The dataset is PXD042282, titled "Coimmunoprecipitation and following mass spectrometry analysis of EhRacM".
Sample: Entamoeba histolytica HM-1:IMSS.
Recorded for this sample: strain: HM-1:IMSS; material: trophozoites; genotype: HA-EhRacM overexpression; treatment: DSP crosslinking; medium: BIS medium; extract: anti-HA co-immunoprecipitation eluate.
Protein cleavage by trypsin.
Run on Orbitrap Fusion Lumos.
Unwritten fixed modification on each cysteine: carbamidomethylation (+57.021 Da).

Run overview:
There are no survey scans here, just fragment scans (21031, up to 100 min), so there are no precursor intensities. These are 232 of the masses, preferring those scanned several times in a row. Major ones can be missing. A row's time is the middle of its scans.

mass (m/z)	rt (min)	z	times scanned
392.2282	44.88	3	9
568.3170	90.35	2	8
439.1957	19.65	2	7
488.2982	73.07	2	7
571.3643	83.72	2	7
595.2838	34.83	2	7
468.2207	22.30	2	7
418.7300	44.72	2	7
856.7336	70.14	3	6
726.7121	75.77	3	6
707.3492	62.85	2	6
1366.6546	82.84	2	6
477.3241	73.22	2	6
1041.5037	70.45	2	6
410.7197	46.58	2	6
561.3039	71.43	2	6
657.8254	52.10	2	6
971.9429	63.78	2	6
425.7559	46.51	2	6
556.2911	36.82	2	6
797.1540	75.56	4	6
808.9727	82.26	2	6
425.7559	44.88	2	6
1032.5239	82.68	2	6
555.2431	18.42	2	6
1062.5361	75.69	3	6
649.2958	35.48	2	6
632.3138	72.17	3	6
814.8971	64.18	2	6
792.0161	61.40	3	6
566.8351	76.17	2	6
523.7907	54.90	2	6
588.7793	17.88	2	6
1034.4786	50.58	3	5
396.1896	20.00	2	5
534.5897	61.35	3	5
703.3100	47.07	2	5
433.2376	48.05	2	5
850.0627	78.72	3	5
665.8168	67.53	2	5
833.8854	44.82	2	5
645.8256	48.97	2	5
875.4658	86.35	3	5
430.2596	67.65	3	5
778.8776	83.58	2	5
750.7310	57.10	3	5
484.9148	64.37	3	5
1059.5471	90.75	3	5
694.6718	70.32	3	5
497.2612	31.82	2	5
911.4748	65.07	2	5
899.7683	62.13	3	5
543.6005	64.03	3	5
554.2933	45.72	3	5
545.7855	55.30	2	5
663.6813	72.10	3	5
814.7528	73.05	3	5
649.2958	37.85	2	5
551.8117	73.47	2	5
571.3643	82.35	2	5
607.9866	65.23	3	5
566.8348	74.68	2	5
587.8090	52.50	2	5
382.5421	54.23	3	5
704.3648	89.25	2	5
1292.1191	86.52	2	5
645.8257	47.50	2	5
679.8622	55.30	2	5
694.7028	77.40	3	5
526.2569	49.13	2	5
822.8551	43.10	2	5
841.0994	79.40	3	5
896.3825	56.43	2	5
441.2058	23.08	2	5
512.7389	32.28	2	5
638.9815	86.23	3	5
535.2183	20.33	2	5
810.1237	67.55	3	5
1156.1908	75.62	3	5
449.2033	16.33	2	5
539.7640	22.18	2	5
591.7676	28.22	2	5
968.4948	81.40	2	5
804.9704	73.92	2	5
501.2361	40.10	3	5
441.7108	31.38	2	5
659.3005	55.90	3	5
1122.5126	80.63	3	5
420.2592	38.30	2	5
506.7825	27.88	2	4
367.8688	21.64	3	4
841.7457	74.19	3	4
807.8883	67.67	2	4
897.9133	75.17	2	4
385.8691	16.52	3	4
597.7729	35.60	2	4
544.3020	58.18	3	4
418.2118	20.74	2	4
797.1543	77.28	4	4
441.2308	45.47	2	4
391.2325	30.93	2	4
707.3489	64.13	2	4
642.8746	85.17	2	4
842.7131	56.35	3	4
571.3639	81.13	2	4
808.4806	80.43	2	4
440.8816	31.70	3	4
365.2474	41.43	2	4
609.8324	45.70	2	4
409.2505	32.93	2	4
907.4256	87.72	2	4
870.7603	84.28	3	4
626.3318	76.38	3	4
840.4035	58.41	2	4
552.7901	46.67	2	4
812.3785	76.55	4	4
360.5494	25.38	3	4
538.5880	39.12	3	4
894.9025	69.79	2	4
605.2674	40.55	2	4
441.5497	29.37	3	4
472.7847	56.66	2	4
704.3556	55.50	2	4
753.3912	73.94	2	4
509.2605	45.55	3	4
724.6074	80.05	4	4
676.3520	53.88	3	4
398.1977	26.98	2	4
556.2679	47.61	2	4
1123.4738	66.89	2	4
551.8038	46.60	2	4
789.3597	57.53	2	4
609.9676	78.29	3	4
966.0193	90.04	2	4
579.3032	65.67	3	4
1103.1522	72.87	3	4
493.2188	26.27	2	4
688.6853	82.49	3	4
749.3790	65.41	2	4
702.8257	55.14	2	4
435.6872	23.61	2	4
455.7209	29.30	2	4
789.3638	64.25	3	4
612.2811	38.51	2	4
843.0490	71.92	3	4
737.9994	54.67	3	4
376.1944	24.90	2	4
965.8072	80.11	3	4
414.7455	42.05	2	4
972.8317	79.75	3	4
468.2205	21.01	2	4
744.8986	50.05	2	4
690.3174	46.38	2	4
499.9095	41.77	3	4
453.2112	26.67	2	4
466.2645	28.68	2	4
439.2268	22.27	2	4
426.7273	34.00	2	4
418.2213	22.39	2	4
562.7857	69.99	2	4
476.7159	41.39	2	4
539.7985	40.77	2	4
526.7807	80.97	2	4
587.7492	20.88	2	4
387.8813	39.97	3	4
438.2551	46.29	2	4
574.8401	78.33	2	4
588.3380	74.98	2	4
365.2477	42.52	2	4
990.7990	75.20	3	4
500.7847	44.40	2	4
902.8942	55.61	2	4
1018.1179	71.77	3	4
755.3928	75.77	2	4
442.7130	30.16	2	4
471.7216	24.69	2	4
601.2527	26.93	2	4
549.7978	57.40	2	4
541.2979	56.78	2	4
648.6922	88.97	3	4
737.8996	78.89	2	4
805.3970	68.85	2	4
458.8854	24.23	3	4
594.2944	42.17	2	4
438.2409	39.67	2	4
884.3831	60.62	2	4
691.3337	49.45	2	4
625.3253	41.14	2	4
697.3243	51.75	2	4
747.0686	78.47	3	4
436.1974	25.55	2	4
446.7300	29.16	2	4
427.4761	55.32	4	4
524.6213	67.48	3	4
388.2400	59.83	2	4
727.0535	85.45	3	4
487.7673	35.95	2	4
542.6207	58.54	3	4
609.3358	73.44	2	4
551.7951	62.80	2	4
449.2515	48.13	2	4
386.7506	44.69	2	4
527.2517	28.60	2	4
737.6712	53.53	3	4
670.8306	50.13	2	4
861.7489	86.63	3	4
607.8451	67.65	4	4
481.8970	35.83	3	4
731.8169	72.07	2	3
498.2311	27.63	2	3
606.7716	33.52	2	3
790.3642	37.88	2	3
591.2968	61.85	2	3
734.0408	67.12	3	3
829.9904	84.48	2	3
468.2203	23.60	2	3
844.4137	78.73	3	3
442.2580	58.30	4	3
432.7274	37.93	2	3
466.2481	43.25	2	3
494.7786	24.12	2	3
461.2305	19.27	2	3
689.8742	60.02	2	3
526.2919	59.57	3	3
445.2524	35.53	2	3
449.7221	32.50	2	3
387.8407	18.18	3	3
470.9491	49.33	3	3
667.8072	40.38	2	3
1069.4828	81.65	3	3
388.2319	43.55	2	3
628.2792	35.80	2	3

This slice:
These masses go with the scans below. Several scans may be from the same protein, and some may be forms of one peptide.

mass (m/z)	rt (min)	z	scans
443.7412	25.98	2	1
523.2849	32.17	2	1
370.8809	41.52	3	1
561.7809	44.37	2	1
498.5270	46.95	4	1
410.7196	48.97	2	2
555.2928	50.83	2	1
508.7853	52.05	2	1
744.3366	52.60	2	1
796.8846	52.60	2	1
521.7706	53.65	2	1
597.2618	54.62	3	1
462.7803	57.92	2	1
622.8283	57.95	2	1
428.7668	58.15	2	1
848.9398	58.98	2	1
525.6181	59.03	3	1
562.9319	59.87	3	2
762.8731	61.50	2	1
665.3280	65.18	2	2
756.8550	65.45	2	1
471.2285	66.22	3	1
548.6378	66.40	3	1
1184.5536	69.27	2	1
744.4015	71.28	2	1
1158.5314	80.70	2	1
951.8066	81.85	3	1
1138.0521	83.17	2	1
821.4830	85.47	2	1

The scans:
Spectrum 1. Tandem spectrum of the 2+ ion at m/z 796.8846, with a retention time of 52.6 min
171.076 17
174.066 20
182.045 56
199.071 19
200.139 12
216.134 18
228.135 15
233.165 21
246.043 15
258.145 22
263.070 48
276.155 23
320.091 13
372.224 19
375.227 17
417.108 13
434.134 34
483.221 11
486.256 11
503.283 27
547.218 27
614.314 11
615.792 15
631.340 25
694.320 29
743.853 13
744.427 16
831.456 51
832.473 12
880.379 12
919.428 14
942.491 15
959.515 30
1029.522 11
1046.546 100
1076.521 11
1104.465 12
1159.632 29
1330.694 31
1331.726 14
Fragment matches: 276.16 y2 +EK; 375.23 y3 +V; 503.28 y4 +Q; 631.34 y5 +Q; 744.43 y6 +L; 831.46 y7 +S; 959.52 y8 +Q; 1046.55 y9 +S; 1159.63 y10 +L; 1330.69 y12 +GN; 263.07 b2 +DM[Oxidation]; 320.09 b3 +G; 434.13 b4 +N; 547.22 b5 +L; 258.15 y2-H2O; 486.26 y4-NH3; 614.31 y5-NH3; 942.49 y8-NH3; 1029.52 y9-NH3; 199.07 b2-CH4SO; 417.11 b4-NH3; 483.22 b5-CH4SO; 200.14 int(NL-CO); 228.14 int(NL)
Candidate sequences:
1. DM[Oxidation]GNLSQSLQQVEK (confidence 99%)
Protein: Leucine-rich repeat containing protein (EHI_177990, C4M553)

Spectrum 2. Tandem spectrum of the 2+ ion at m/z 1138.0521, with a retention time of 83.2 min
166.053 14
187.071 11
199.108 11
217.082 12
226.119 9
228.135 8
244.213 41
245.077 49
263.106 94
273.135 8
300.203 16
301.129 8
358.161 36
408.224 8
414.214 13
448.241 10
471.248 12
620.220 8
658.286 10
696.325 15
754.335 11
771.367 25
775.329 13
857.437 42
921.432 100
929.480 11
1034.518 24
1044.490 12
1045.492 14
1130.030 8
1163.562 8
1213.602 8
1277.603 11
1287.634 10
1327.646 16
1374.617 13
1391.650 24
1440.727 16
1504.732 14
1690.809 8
Fragment matches: 448.24 y4; 696.33 y6 +TM[Oxidation]; 921.43 y8 +PQ; 1034.52 y9 +L; 1163.56 y10 +E; 1277.60 y11 +N; 1391.65 y12 +N; 1504.73 y13 +L; 1690.81 y14 +W; 245.08 b2 +DE; 358.16 b3 +L; 471.25 b4 +I; 771.37 b6 +NW; 857.44 y8-CH4SO; 1213.60 y11-CH4SO; 1327.65 y12-CH4SO; 1374.62 y12-NH3; 1440.73 y13-CH4SO; 754.34 b6-NH3; 217.08 a2; 226.12 int(PQ); 228.14 int(IN); 273.14 int(NW-CO); 301.13 int(NW); 414.21 int(INW)
Candidate sequences:
1. DELINWLNNELPQTM[Oxidation]SVDK (confidence 99%)
Protein: Leucine-rich repeat containing protein (EHI_177990, C4M553)

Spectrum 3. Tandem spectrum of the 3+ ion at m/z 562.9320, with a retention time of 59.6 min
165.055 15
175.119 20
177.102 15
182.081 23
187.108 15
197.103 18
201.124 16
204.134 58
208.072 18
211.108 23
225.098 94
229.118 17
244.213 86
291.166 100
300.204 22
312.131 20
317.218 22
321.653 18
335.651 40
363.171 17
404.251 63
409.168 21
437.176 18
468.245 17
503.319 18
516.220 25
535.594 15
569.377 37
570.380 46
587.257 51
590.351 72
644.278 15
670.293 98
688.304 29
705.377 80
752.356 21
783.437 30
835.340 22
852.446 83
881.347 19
Fragment matches: 204.13 y2 +GK; 291.17 y3 +S; 404.25 y4 +L; 503.32 y5 +V; 590.35 y6 +S; 705.38 y7 +D; 852.45 y8 +F; 225.10 b2 +SH; 312.13 b3 +S; 516.22 b5 +FG; 587.26 b6 +A; 688.30 b7 +T; 835.34 b8 +M[Oxidation]; 187.11 y2-NH3; 670.29 b7-H2O; 335.65 b7-H2O 2+; 409.17 b8-H2O 2+; 197.10 a2; 201.12 int(LS)
Candidate sequences:
1. SHSFGATM[Oxidation]FDSVLSGK (confidence 99%)
Protein: Leucine-rich repeat containing protein (EHI_177990, C4M553)

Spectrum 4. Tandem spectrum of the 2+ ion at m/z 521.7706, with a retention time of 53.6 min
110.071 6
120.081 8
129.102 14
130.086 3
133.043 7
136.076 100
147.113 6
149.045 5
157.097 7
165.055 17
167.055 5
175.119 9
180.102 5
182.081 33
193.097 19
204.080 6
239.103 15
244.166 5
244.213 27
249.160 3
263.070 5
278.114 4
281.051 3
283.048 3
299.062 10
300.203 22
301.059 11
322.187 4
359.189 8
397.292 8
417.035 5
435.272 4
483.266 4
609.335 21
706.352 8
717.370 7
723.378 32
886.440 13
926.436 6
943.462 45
Fragment matches: 175.12 y1 +R; 322.19 y2 +F; 435.27 y3 +L; 609.34 y5 +SS; 723.38 y6 +N; 886.44 y7 +Y; 943.46 y8 +G; 157.10 b2 +VG; 706.35 y6-NH3; 926.44 y8-NH3; 129.10 a2; 278.11 int(YN); 120.08 imm(F); 136.08 imm(Y)
Candidate sequences:
1. VGYNSSLFR (confidence 99%)
Protein: Leucine-rich repeat containing protein (EHI_177990, C4M553)

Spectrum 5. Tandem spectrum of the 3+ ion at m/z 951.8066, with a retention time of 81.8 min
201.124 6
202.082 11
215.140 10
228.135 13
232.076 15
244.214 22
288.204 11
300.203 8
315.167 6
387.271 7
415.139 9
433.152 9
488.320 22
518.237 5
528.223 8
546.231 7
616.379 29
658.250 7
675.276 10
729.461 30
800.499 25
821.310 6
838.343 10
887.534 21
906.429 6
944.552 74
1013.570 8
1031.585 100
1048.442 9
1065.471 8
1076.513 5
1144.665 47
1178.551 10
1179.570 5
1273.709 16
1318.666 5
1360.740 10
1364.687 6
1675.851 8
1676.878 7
Fragment matches: 288.20 y2 +LR; 387.27 y3 +V; 488.32 y4 +T; 616.38 y5 +Q; 729.46 y6 +L; 800.50 y7 +A; 887.53 y8 +S; 944.55 y9 +G; 1031.59 y10 +S; 1144.67 y11 +L; 1273.71 y12 +E; 1360.74 y13 +S; 1675.85 y16 +SNN; 232.08 b2 +AC; 433.15 b4 +NS; 546.23 b5 +L; 675.28 b6 +E; 838.34 b7 +Y; 1065.47 b9 +LN; 1178.55 b10 +L; 1013.57 y10-H2O; 415.14 b4-H2O; 528.22 b5-H2O; 658.25 b6-NH3; 821.31 b7-NH3; 1048.44 b9-NH3; 518.24 a5; 201.12 int(SL); 202.08 int(NS); 228.14 int(LN); 315.17 int(NSL)
Candidate sequences:
1. ACNSLEYLNLSNNSELSGSALQTVLR (confidence 99%)
Protein: Leucine-rich repeat containing protein (EHI_177990, C4M553)

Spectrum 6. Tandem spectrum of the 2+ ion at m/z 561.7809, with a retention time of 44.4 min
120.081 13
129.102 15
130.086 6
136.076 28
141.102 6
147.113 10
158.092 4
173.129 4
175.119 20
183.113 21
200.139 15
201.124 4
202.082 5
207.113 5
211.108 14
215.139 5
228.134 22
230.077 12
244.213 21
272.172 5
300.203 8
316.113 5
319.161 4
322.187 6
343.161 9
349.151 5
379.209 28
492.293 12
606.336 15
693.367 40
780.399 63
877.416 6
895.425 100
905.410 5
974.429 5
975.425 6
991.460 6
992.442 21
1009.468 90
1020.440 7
Fragment matches: 175.12 y1 +R; 322.19 y2 +F; 379.21 y3 +G; 492.29 y4 +L; 606.34 y5 +N; 693.37 y6 +S; 780.40 y7 +S; 895.43 y8 +D; 1009.47 y9 +N; 228.13 b2 +IN; 343.16 b3 +D; 158.09 y1-NH3; 877.42 y8-H2O; 991.46 y9-H2O; 992.44 y9-NH3; 211.11 b2-NH3; 200.14 a2; 202.08 int(SN); 230.08 int(ND); 120.08 imm(F)
Candidate sequences:
1. INDSSNLGFR (confidence 99%)
Protein: Leucine-rich repeat containing protein (EHI_177990, C4M553)

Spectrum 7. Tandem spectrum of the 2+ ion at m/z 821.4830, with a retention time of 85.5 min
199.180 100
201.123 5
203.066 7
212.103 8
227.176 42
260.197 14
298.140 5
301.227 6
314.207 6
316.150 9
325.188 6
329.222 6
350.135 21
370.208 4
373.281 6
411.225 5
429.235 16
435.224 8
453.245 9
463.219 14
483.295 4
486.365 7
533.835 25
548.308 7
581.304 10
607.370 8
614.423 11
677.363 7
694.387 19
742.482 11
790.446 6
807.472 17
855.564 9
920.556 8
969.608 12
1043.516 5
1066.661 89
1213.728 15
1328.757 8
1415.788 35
Fragment matches: 260.20 y2 +IK; 373.28 y3 +I; 486.37 y4 +L; 614.42 y5 +Q; 742.48 y6 +Q; 855.56 y7 +L; 969.61 y8 +N; 1066.66 y9 +P; 533.84 y9 2+; 1213.73 y10 +F; 607.37 y10 2+; 1328.76 y11 +D; 1415.79 y12 +S; 227.18 b2 +LI; 314.21 b3 +S; 429.24 b4 +D; 411.23 b4-H2O; 199.18 a2; 201.12 int(IS); 203.07 int(SD); 212.10 int(PN); 298.14 int(ISD-H2O); 316.15 int(ISD); 325.19 int(PNL); 350.14 int(SDF); 370.21 int(LQQ); 453.25 int(PNLQ); 463.22 int(ISDF); 483.30 int(LQQL); 581.30 int(PNLQQ); 694.39 int(PNLQQL)
Candidate sequences:
1. LISDFPNLQQLIIK (confidence 99%)
Protein: Leucine-rich repeat containing protein (EHI_177990, C4M553)

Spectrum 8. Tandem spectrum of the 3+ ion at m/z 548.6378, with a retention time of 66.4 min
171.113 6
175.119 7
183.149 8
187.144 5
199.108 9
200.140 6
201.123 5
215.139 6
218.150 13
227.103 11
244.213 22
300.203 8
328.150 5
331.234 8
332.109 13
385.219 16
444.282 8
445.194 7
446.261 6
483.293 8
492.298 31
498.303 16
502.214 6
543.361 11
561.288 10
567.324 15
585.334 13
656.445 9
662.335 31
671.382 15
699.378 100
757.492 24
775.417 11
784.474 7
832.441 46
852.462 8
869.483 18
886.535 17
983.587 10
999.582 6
Fragment matches: 218.15 y2 +AK; 331.23 y3 +I; 446.26 y4 +D; 561.29 y5 +D; 662.34 y6 +T; 775.42 y7 +L; 832.44 y8 +G; 385.22 b3 +RID; 498.30 b4 +L; 585.33 b5 +S; 699.38 b6 +N; 869.48 b8 +IG; 200.14 y2-H2O; 201.12 y2-NH3; 567.32 b5-H2O; 852.46 b8-NH3; 671.38 a6; 171.11 int(IG); 187.14 int(LT-CO); 215.14 int(LT); 332.11 int(TDD); 445.19 int(LTDD)
Candidate sequences:
1. RIDLSNIGLTDDIAK (confidence 99%)
Protein: Leucine-rich repeat containing protein (EHI_177990, C4M553)

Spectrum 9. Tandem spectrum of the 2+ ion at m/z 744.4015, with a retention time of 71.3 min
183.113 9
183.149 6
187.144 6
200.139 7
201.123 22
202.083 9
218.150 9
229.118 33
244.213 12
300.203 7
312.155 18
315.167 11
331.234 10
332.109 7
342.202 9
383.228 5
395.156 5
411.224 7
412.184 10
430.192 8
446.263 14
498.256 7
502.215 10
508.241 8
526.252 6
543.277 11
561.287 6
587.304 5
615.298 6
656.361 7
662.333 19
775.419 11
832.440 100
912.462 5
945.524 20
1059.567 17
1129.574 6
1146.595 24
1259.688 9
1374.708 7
Against scan 8, this peptide measures about 156.10 Da lighter. The peaks in common include that scan's y2, y3, y4, y5, y6, y7 and y8. Shifted by that mass: scan 8's b3 to 229.12 (b2 here), b4 to 342.20 (b3 here), b6 to 543.28 (b5 here).
Fragment matches: 218.15 y2 +AK; 331.23 y3 +I; 446.26 y4 +D; 561.29 y5 +D; 662.33 y6 +T; 775.42 y7 +L; 832.44 y8 +G; 945.52 y9 +I; 1059.57 y10 +N; 1146.60 y11 +S; 1259.69 y12 +L; 1374.71 y13 +D; 229.12 b2 +ID; 342.20 b3 +L; 543.28 b5 +SN; 656.36 b6 +I; 200.14 y2-H2O; 1129.57 y11-NH3; 411.22 b4-H2O; 526.25 b5-NH3; 201.12 a2; 202.08 int(SN); 315.17 int(LSN); 332.11 int(TDD); 430.19 int(DLSN)
Candidate sequences:
1. IDLSNIGLTDDIAK (confidence 99%)
Protein: Leucine-rich repeat containing protein (EHI_177990, C4M553)

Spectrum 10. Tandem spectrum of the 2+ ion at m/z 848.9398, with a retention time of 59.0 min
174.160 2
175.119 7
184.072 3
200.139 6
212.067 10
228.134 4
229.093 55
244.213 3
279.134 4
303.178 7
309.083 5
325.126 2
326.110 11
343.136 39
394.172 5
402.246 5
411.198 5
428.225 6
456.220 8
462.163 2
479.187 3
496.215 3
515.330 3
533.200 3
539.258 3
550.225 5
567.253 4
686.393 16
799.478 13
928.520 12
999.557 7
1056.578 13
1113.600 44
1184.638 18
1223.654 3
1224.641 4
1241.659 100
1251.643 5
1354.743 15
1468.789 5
Fragment matches: 175.12 y1 +R; 303.18 y2 +Q; 402.25 y3 +V; 515.33 y4 +L; 686.39 y6 +GN; 799.48 y7 +L; 928.52 y8 +E; 999.56 y9 +A; 1056.58 y10 +G; 1113.60 y11 +G; 1184.64 y12 +A; 1241.66 y13 +G; 1354.74 y14 +I; 1468.79 y15 +N; 229.09 b2 +NN; 343.14 b3 +N; 456.22 b4 +I; 1223.65 y13-H2O; 1224.64 y13-NH3; 212.07 b2-NH3; 325.13 b3-H2O; 326.11 b3-NH3; 496.22 b5-NH3; 567.25 b6-NH3; 428.23 a4; 200.14 int(NI-CO); 228.13 int(NI)
Candidate sequences:
1. NNNIGAGGAELGNLVQR (confidence 99%)
Protein: Leucine-rich repeat containing protein (EHI_177990, C4M553)

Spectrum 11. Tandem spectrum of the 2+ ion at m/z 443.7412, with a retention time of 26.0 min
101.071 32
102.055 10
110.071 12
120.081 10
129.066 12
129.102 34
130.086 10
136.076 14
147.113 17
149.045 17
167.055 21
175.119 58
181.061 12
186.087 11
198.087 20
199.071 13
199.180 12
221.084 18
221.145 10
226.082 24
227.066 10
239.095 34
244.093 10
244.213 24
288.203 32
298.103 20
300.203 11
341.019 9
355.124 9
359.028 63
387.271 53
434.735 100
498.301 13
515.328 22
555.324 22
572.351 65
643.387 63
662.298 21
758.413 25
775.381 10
Fragment matches: 175.12 y1 +R; 288.20 y2 +I; 387.27 y3 +V; 515.33 y4 +Q; 572.35 y5 +G; 643.39 y6 +A; 758.41 y7 +D; 244.09 b2 +QD; 498.30 y4-NH3; 555.32 y5-NH3; 226.08 b2-H2O; 227.07 b2-NH3; 298.10 b3-NH3; 355.12 b4-NH3; 101.07 a1; 434.74 precursor-H2O 2+; 129.07 int(AG); 186.09 int(GQ)
Candidate sequences:
1. QDAGQVIR (confidence 98%)
Protein: Leucine-rich repeat containing protein (EHI_177990, C4M553)

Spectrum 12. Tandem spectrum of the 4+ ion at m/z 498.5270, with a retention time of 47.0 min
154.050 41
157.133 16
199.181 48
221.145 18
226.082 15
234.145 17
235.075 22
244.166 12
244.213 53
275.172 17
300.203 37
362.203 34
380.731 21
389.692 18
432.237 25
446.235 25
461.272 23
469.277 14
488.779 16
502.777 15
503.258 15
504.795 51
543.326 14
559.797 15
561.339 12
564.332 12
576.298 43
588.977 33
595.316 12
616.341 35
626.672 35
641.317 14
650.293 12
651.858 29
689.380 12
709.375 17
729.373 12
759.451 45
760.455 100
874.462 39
Fragment matches: 275.17 y3 +GAK; 362.20 y4 +S; 461.27 y5 +V; 576.30 y6 +D; 689.38 y7 +I; 874.46 y9 +NA; 588.98 y16 3+; 626.67 y17 3+ +I; 502.78 b8 2+; 616.34 b10 2+ +LN; 651.86 b11 2+ +A; 199.18 a2
Candidate sequences:
1. IIQRPVCHLNAIDVSGAK (confidence 99%)
Protein: Leucine-rich repeat containing protein (EHI_177990, C4M553)

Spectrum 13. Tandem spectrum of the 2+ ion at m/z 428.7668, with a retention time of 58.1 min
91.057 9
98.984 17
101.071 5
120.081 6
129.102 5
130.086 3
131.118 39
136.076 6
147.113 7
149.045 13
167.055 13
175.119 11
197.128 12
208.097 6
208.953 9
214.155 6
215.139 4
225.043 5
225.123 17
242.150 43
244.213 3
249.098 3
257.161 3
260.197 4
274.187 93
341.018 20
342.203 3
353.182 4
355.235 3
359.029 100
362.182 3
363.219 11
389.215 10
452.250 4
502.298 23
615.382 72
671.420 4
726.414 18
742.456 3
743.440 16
Fragment matches: 175.12 y1 +R; 274.19 y2 +V; 389.22 y3 +D; 502.30 y4 +L; 615.38 y5 +I; 743.44 y6 +Q; 242.15 b2 +LQ; 355.24 b3 +I; 257.16 y2-NH3; 726.41 y6-NH3; 363.22 y6-H2O 2+; 225.12 b2-NH3; 214.16 a2; 342.20 int(ILD); 101.07 imm(Q)
Candidate sequences:
1. LQILDVR (confidence 99%)
Protein: Leucine-rich repeat containing protein (EHI_177990, C4M553)

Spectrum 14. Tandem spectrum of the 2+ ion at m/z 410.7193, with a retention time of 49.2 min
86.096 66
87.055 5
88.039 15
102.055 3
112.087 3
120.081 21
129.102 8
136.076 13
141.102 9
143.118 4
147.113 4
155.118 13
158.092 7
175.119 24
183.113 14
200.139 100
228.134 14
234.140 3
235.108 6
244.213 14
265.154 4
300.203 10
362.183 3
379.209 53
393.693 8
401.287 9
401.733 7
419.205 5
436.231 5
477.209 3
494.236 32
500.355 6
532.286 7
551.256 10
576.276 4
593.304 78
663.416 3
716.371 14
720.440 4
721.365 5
Fragment matches: 175.12 y1 +R; 379.21 y3 +GF; 494.24 y4 +D; 593.30 y5 +V; 228.13 b2 +NI; 158.09 y1-NH3; 362.18 y3-NH3; 477.21 y4-NH3; 576.28 y5-NH3; 87.06 a1; 200.14 a2; 86.10 imm(L/I); 88.04 imm(D); 112.09 imm(R-NH3); 120.08 imm(F)
Candidate sequences:
1. NIVDGFR (confidence 99%)
Protein: Leucine-rich repeat containing protein (EHI_177990, C4M553)

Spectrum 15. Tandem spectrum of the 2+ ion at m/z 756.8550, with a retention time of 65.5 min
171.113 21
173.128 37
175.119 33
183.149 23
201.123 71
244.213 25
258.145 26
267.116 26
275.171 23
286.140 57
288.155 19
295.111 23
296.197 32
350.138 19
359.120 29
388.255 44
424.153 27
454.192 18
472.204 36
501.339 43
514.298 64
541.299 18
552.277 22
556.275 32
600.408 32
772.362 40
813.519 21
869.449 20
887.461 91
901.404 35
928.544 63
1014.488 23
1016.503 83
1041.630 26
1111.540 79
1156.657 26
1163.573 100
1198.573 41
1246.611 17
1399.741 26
Fragment matches: 175.12 y1 +R; 514.30 y4 +PIE; 887.46 y7 +EPF; 1016.50 y8 +E; 1163.57 y9 +F; 350.14 b3 +TTM[Oxidation]; 869.45 y7-H2O; 1246.61 y10-CH4SO; 424.15 int(M[Oxidation]FE)
Candidate sequences:
1. TTM[Oxidation]FEEPFPIER (confidence 90%)
Protein: Leucine-rich repeat containing protein (EHI_177990, C4M553)
Likely co-fragmented peptide: IGDADIDNVVILQK/2 at m/z 756.92, with 171.11 b2; 275.17 y2; 286.14 b3; 388.26 y3; 472.20 b5; 501.34 y4; 600.41 y5; 813.52 y7; 928.54 y8; 1041.63 y9; 1156.66 y10; 1399.74 y13

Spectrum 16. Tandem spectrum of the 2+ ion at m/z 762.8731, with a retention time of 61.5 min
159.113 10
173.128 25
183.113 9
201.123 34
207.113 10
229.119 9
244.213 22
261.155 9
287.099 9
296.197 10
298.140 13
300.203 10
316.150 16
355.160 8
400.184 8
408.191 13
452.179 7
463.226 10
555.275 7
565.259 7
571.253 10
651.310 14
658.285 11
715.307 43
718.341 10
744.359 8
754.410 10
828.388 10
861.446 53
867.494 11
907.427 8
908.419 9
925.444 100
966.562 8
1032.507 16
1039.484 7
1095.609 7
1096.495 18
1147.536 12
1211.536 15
Fragment matches: 261.16 y2 +NK; 408.19 y3 +M[Oxidation]; 571.25 y4 +Y; 658.29 y5 +S; 715.31 y6 +G; 828.39 y7 +L; 925.44 y8 +P; 463.23 y8 2+; 1039.48 y9 +N; 1211.54 y11 +DG; 201.12 b2 +LS; 651.31 y6-CH4SO; 861.45 y8-CH4SO; 907.43 y8-H2O; 908.42 y8-NH3; 1032.51 y10-CH4SO; 1147.54 y11-CH4SO; 183.11 b2-H2O; 296.20 b3-H2O; 173.13 a2; 229.12 int(LD); 287.10 int(DGN); 298.14 int(SLD-H2O); 316.15 int(SLD); 400.18 int(LDGN)
Candidate sequences:
1. LSLDGNPLGSYM[Oxidation]NK (confidence 99%)
Protein: Leucine-rich repeat containing protein (EHI_177990, C4M553)

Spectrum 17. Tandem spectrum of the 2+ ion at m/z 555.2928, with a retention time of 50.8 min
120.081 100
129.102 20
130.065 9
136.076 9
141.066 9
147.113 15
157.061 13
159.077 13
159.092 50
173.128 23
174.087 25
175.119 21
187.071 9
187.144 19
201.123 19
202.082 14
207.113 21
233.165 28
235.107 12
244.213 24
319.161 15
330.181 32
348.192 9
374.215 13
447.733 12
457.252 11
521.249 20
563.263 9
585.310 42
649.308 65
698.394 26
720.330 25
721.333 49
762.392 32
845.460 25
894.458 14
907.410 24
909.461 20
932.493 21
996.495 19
Fragment matches: 175.12 y1 +R; 374.22 y3 +AQ; 521.25 y4 +M[Oxidation]; 649.31 y5 +Q; 762.39 y6 +I; 909.46 y7 +F; 996.50 y8 +S; 201.12 b2 +LS; 348.19 b3 +F; 457.25 y4-CH4SO; 585.31 y5-CH4SO; 698.39 y6-CH4SO; 845.46 y7-CH4SO; 932.49 y8-CH4SO; 330.18 b3-H2O; 173.13 a2; 120.08 imm(F)
Candidate sequences:
1. LSFIQM[Oxidation]AQR (confidence 99%)
Protein: Leucine-rich repeat containing protein (EHI_177990, C4M553)

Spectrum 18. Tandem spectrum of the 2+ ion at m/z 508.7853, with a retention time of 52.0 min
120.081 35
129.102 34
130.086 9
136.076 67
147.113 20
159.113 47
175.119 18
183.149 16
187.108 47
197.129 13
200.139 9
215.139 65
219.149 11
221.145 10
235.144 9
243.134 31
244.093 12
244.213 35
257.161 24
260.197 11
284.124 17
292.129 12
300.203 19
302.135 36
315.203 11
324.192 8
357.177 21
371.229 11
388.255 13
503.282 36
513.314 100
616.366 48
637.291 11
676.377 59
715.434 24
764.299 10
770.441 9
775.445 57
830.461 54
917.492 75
Fragment matches: 147.11 y1 +K; 260.20 y2 +L; 388.26 y3 +Q; 503.28 y4 +D; 616.37 y5 +I; 715.43 y6 +V; 830.46 y7 +D; 917.49 y8 +S; 187.11 b2 +VS; 302.14 b3 +D; 129.10 y1-H2O; 130.09 y1-NH3; 371.23 y3-NH3; 284.12 b3-H2O; 159.11 a2; 357.18 int(IDQ)
Candidate sequences:
1. VSDVIDQLK (confidence 99%)
Protein: Leucine-rich repeat containing protein (EHI_177990, C4M553)

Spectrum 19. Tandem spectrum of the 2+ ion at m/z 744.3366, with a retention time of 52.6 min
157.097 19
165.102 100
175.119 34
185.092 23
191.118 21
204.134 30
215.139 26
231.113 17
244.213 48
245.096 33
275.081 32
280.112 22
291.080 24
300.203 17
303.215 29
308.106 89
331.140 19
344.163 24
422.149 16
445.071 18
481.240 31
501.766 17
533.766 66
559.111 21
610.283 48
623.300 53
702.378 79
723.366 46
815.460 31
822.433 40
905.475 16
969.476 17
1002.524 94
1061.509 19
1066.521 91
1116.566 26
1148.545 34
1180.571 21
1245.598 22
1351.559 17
Fragment matches: 204.13 y2 +GK; 481.24 y4 +NY; 610.28 y5 +E; 723.37 y6 +I; 822.43 y7 +V; 969.48 y8 +M[Oxidation]; 1066.52 y9 +P; 533.77 y9 2+; 1180.57 y10 +N; 308.11 b2 +FC; 422.15 b3 +N; 905.48 y8-CH4SO; 1002.52 y9-CH4SO; 501.77 y9-CH4SO 2+; 1116.57 y10-CH4SO; 280.11 a2; 344.16 int(PM[Oxidation]V)
Candidate sequences:
1. FCNPM[Oxidation]VIENYGK (confidence 99%)
Protein: Leucine-rich repeat containing protein (EHI_177990, C4M553)

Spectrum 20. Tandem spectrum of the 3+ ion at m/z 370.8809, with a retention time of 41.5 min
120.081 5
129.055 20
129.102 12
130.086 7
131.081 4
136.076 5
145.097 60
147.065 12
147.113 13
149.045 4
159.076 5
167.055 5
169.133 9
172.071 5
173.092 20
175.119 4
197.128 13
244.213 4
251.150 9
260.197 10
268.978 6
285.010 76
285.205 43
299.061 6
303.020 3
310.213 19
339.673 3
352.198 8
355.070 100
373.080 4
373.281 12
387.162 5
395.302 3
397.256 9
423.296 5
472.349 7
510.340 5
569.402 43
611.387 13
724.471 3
Fragment matches: 147.11 y1 +K; 260.20 y2 +L; 397.26 y3 +H; 510.34 y4 +L; 611.39 y5 +T; 724.47 y6 +I; 159.08 b2 +TG; 387.16 b4 +NN; 129.10 y1-H2O; 130.09 y1-NH3; 131.08 a2
Candidate sequences:
1. TGNNITLHLK (confidence 90%)
Protein: Leucine-rich repeat containing protein (EHI_177990, C4M553)

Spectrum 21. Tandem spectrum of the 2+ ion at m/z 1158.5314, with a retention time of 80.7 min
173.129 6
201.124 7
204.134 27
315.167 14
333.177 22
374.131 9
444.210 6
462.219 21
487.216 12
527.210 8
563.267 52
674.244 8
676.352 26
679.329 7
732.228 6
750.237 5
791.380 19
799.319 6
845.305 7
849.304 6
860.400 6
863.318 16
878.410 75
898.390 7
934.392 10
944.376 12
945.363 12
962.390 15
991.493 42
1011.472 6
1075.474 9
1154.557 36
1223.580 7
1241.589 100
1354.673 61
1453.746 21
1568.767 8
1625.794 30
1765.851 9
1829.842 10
Fragment matches: 204.13 y2 +GK; 333.18 y3 +E; 462.22 y4 +E; 563.27 y5 +T; 676.35 y6 +I; 791.38 y7 +D; 878.41 y8 +S; 991.49 y9 +I; 1154.56 y10 +Y; 1241.59 y11 +S; 1354.67 y12 +I; 1453.75 y13 +V; 1568.77 y14 +D; 1625.79 y15 +G; 1829.84 y17 +GM[Oxidation]; 201.12 b2 +LS; 487.22 b5 +GND; 863.32 b9; 962.39 b10 +V; 1075.47 b11 +I; 315.17 y3-H2O; 444.21 y4-H2O; 860.40 y8-H2O; 1223.58 y11-H2O; 1765.85 y17-CH4SO; 527.21 b6-NH3; 674.24 b7-NH3; 799.32 b9-CH4SO; 845.31 b9-H2O; 898.39 b10-CH4SO; 944.38 b10-H2O; 945.36 b10-NH3; 1011.47 b11-CH4SO; 173.13 a2; 934.39 a10; 374.13 int(SGND)
Candidate sequences:
1. LSGNDGM[Oxidation]GDVISYISDITEEGK (confidence 99%)
Protein: Leucine-rich repeat containing protein (EHI_177990, C4M553)

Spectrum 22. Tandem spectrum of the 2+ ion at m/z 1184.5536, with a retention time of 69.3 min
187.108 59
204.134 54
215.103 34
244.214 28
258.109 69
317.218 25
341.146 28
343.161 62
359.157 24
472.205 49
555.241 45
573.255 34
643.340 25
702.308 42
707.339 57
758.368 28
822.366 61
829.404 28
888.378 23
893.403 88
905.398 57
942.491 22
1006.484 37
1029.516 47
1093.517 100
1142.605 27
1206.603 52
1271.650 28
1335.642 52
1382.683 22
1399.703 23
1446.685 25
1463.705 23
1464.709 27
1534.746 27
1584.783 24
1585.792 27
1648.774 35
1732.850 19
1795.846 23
Fragment matches: 204.13 y2 +GK; 317.22 y3 +L; 707.34 y6 +NM[Oxidation]E; 822.37 y7 +D; 893.40 y8 +A; 1006.48 y9 +L; 1093.52 y10 +S; 1206.60 y11 +L; 1335.64 y12 +E; 1463.71 y13 +Q; 1534.75 y14 +A; 1648.77 y15 +N; 1795.85 y16 +F; 215.10 b2 +DV; 343.16 b3 +Q; 472.21 b4 +E; 573.26 b5 +T; 905.40 b8 +FNA; 643.34 y6-CH4SO; 758.37 y7-CH4SO; 829.40 y8-CH4SO; 942.49 y9-CH4SO; 1029.52 y10-CH4SO; 1142.61 y11-CH4SO; 1271.65 y12-CH4SO; 1399.70 y13-CH4SO; 1446.69 y13-NH3; 1584.78 y15-CH4SO; 555.24 b5-H2O; 702.31 b6-H2O; 888.38 b8-NH3; 187.11 a2; 258.11 int(QE); 341.15 int(QET-H2O); 359.16 int(QET); 1464.71 y13 iso1; 1585.79 y15-CH4SO iso1
Candidate sequences:
1. DVQETFNAQELSLADNM[Oxidation]ELGK (confidence 99%)
Protein: Leucine-rich repeat containing protein (EHI_177990, C4M553)

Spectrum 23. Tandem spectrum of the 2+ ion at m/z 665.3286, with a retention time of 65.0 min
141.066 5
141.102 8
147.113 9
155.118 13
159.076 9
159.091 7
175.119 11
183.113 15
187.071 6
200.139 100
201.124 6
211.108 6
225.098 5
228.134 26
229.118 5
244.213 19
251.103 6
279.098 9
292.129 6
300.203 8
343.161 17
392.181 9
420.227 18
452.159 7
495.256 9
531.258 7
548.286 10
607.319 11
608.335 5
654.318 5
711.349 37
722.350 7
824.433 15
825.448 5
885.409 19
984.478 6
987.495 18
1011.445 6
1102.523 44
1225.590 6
Fragment matches: 147.11 y1 +K; 420.23 y3 +CL; 548.29 y4 +Q; 711.35 y5 +Y; 824.43 y6 +I; 987.50 y7 +Y; 1102.52 y8 +D; 228.13 b2 +NI; 343.16 b3 +D; 531.26 y4-NH3; 211.11 b2-NH3; 200.14 a2; 201.12 int(ID-CO); 229.12 int(ID); 251.10 int(DY-CO); 279.10 int(DY); 292.13 int(YQ); 392.18 int(IDY); 452.16 int(YQC)
Candidate sequences:
1. NIDYIYQCLK (confidence 99%)
Protein: Leucine-rich repeat containing protein (EHI_177990, C4M553)

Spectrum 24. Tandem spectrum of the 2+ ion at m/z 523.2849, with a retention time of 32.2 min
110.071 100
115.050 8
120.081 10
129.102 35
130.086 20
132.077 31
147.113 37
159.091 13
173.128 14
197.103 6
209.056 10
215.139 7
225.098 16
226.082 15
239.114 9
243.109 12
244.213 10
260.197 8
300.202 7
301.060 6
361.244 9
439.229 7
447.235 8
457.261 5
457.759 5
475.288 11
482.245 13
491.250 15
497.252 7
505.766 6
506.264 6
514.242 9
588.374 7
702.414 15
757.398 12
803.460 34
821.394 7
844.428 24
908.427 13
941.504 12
Fragment matches: 147.11 y1 +K; 260.20 y2 +L; 361.24 y3 +T; 475.29 y4 +N; 588.37 y5 +L; 702.41 y6 +N; 803.46 y7 +T; 243.11 b2 +NQ; 129.10 y1-H2O; 130.09 y1-NH3; 457.26 y8-H2O 2+; 225.10 b2-H2O; 226.08 b2-NH3; 457.76 y8-H2O 2+ iso1
Candidate sequences:
1. NQTNLNTLK (confidence 99%)
Protein: Leucine-rich repeat containing protein (EHI_177990, C4M553)

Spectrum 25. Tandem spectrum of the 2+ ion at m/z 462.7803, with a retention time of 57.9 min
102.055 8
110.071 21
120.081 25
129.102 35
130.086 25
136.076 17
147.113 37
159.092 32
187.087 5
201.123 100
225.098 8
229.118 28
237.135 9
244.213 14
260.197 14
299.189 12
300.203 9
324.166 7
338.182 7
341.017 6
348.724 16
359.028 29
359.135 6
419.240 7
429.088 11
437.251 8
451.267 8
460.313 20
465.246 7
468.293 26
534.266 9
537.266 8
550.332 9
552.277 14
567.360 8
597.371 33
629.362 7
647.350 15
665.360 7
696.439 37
Fragment matches: 147.11 y1 +K; 260.20 y2 +L; 460.31 y4 +SI; 597.37 y5 +H; 299.19 y5 2+; 696.44 y6 +V; 348.72 y6 2+; 229.12 b2 +DI; 465.25 b4 +VH; 552.28 b5 +S; 665.36 b6 +I; 129.10 y1-H2O; 130.09 y1-NH3; 534.27 b5-H2O; 647.35 b6-H2O; 201.12 a2; 437.25 a4; 225.10 int(HS); 237.14 int(VH); 324.17 int(VHS); 338.18 int(HSI); 451.27 int(HSIL); 110.07 imm(H)
Candidate sequences:
1. DIVHSILK (confidence 99%)
Protein: Leucine-rich repeat containing protein (EHI_177990, C4M553)

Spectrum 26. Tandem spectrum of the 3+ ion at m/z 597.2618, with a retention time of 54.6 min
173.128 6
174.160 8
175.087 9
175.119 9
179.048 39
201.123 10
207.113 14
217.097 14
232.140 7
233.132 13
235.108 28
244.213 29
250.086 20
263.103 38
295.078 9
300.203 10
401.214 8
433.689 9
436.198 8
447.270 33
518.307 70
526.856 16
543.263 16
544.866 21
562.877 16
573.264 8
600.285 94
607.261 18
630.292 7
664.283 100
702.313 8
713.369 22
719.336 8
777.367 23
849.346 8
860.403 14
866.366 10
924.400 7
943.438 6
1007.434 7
Fragment matches: 175.12 y1 +R; 664.28 y5; 866.37 b7-H2O
Candidate sequences:
1. VCQEGYFLESNQCR (confidence 30%)
Protein: Protein kinase, putative (EHI_174080, C4M256), if the peptide is right

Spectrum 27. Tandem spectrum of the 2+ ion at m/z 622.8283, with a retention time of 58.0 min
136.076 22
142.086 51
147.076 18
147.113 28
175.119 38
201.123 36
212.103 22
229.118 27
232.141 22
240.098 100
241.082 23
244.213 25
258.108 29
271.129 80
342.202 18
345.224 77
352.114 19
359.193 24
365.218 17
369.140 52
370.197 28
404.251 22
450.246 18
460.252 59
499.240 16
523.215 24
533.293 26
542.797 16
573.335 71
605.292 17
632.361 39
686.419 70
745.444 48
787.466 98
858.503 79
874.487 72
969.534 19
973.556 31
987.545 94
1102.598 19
Fragment matches: 175.12 y1 +R; 232.14 y2 +G; 345.22 y3 +I; 460.25 y4 +D; 573.34 y5 +I; 686.42 y6 +L; 787.47 y7 +T; 858.50 y8 +A; 987.55 y9 +E; 258.11 b2 +EQ; 969.53 y9-H2O; 240.10 b2-H2O; 241.08 b2-NH3; 369.14 b3-H2O; 201.12 int(ID-CO); 229.12 int(ID); 342.20 int(LID)
Candidate sequences:
1. EQEATLIDIGR (confidence 99%)
Protein: Leucine-rich repeat containing protein (EHI_177990, C4M553)

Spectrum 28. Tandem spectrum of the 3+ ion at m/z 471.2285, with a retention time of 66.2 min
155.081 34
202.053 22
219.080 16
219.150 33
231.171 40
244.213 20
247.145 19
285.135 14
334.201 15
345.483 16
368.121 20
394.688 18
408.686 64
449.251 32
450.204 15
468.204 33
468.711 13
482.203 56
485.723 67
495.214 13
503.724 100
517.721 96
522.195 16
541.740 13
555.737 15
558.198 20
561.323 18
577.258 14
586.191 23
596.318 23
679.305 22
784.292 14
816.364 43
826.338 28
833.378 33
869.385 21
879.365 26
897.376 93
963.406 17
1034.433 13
Fragment matches: 231.17 y2 +VL; 219.08 b2 +AM[Oxidation]; 586.19 b5 +DDH; 784.29 b7 +PT; 897.38 b8 +I; 1034.43 b9 +H; 517.72 b9 2+; 155.08 b2-CH4SO; 522.20 b5-CH4SO; 833.38 b8-CH4SO; 879.37 b8-H2O; 558.20 a5; 869.39 a8; 368.12 int(DDH); 449.25 int(HPTI); 596.32 int(PTIHF)
Candidate sequences:
1. AM[Oxidation]DDHPTIHFVL (confidence 99%)
Protein: Leucine-rich repeat containing protein (EHI_177990, C4M553)

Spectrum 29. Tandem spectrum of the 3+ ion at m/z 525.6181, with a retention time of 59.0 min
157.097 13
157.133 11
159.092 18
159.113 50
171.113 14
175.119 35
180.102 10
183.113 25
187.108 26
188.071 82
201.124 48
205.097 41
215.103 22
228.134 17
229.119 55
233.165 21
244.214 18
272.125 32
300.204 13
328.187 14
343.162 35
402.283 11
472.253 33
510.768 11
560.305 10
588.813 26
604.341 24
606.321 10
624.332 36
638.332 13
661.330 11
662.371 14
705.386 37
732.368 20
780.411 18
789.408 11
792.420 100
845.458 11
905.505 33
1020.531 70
Fragment matches: 175.12 y1 +R; 402.28 y3 +VK; 604.34 y5 +SD; 705.39 y6 +T; 792.42 y7 +S; 905.51 y8 +L; 1020.53 y9 +D; 510.77 y9 2+; 560.31 y10 2+ +V; 588.81 y11 2+ +G; 624.33 y12 2+ +A; 229.12 b2 +LD; 328.19 b3 +V; 201.12 a2; 157.10 int(GV); 171.11 int(VA); 187.11 int(DV-CO); 215.10 int(DV); 228.13 int(VAG); 272.13 int(GVD); 343.16 int(DVAG)
Candidate sequences:
1. LDVAGVDLSTSDVKR (confidence 99%)
Protein: Leucine-rich repeat containing protein (EHI_177990, C4M553)

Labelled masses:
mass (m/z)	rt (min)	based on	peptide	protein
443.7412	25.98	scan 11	QDAGQVIR	Leucine-rich repeat containing protein (C4M553)
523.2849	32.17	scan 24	NQTNLNTLK	Leucine-rich repeat containing protein (C4M553)
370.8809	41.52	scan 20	TGNNITLHLK	Leucine-rich repeat containing protein (C4M553)
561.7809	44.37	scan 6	INDSSNLGFR	Leucine-rich repeat containing protein (C4M553)
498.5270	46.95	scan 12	IIQRPVCHLNAIDVSGAK	Leucine-rich repeat containing protein (C4M553)
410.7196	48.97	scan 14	NIVDGFR	Leucine-rich repeat containing protein (C4M553)
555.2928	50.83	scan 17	LSFIQM[Oxidation]AQR	Leucine-rich repeat containing protein (C4M553)
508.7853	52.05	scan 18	VSDVIDQLK	Leucine-rich repeat containing protein (C4M553)
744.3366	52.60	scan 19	FCNPM[Oxidation]VIENYGK	Leucine-rich repeat containing protein (C4M553)
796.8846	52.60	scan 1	DM[Oxidation]GNLSQSLQQVEK	Leucine-rich repeat containing protein (C4M553)
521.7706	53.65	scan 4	VGYNSSLFR	Leucine-rich repeat containing protein (C4M553)
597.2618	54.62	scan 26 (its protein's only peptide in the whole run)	VCQEGYFLESNQCR (only a guess)	Protein kinase, putative (C4M256), if the peptide is right (rests on one peptide)
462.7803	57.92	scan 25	DIVHSILK	Leucine-rich repeat containing protein (C4M553)
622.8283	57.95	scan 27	EQEATLIDIGR	Leucine-rich repeat containing protein (C4M553)
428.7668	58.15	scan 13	LQILDVR	Leucine-rich repeat containing protein (C4M553)
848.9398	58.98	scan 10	NNNIGAGGAELGNLVQR	Leucine-rich repeat containing protein (C4M553)
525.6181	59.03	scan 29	LDVAGVDLSTSDVKR	Leucine-rich repeat containing protein (C4M553)
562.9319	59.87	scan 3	SHSFGATM[Oxidation]FDSVLSGK	Leucine-rich repeat containing protein (C4M553)
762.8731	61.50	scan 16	LSLDGNPLGSYM[Oxidation]NK	Leucine-rich repeat containing protein (C4M553)
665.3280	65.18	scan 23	NIDYIYQCLK	Leucine-rich repeat containing protein (C4M553)
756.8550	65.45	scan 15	TTM[Oxidation]FEEPFPIER	Leucine-rich repeat containing protein (C4M553)
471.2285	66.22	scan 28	AM[Oxidation]DDHPTIHFVL	Leucine-rich repeat containing protein (C4M553)
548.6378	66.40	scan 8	RIDLSNIGLTDDIAK	Leucine-rich repeat containing protein (C4M553)
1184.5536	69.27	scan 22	DVQETFNAQELSLADNM[Oxidation]ELGK	Leucine-rich repeat containing protein (C4M553)
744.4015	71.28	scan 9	IDLSNIGLTDDIAK	Leucine-rich repeat containing protein (C4M553)
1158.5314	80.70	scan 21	LSGNDGM[Oxidation]GDVISYISDITEEGK	Leucine-rich repeat containing protein (C4M553)
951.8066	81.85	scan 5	ACNSLEYLNLSNNSELSGSALQTVLR	Leucine-rich repeat containing protein (C4M553)
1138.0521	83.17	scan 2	DELINWLNNELPQTM[Oxidation]SVDK	Leucine-rich repeat containing protein (C4M553)
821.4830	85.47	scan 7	LISDFPNLQQLIIK	Leucine-rich repeat containing protein (C4M553)

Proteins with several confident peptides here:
- Scans 1, 2, 3, 4, 5, 6, 7, 8, 9, 10, 11, 12, 13, 14, 15, 16, 17, 18, 19, 20, 21, 22, 23, 24, 25, 27, 28 and 29: 28 peptides of Leucine-rich repeat containing protein (EHI_177990, C4M553). These scans cover residues 35-58, 77-85, 122-131, 149-170, 190-212, 228-261, 441-461, 481-528, 548-586, 590-596, 603-610, 623-644, 654-668, 672-689, 744-752, 800-813, 838-856 and 872-883 of its 883 residues.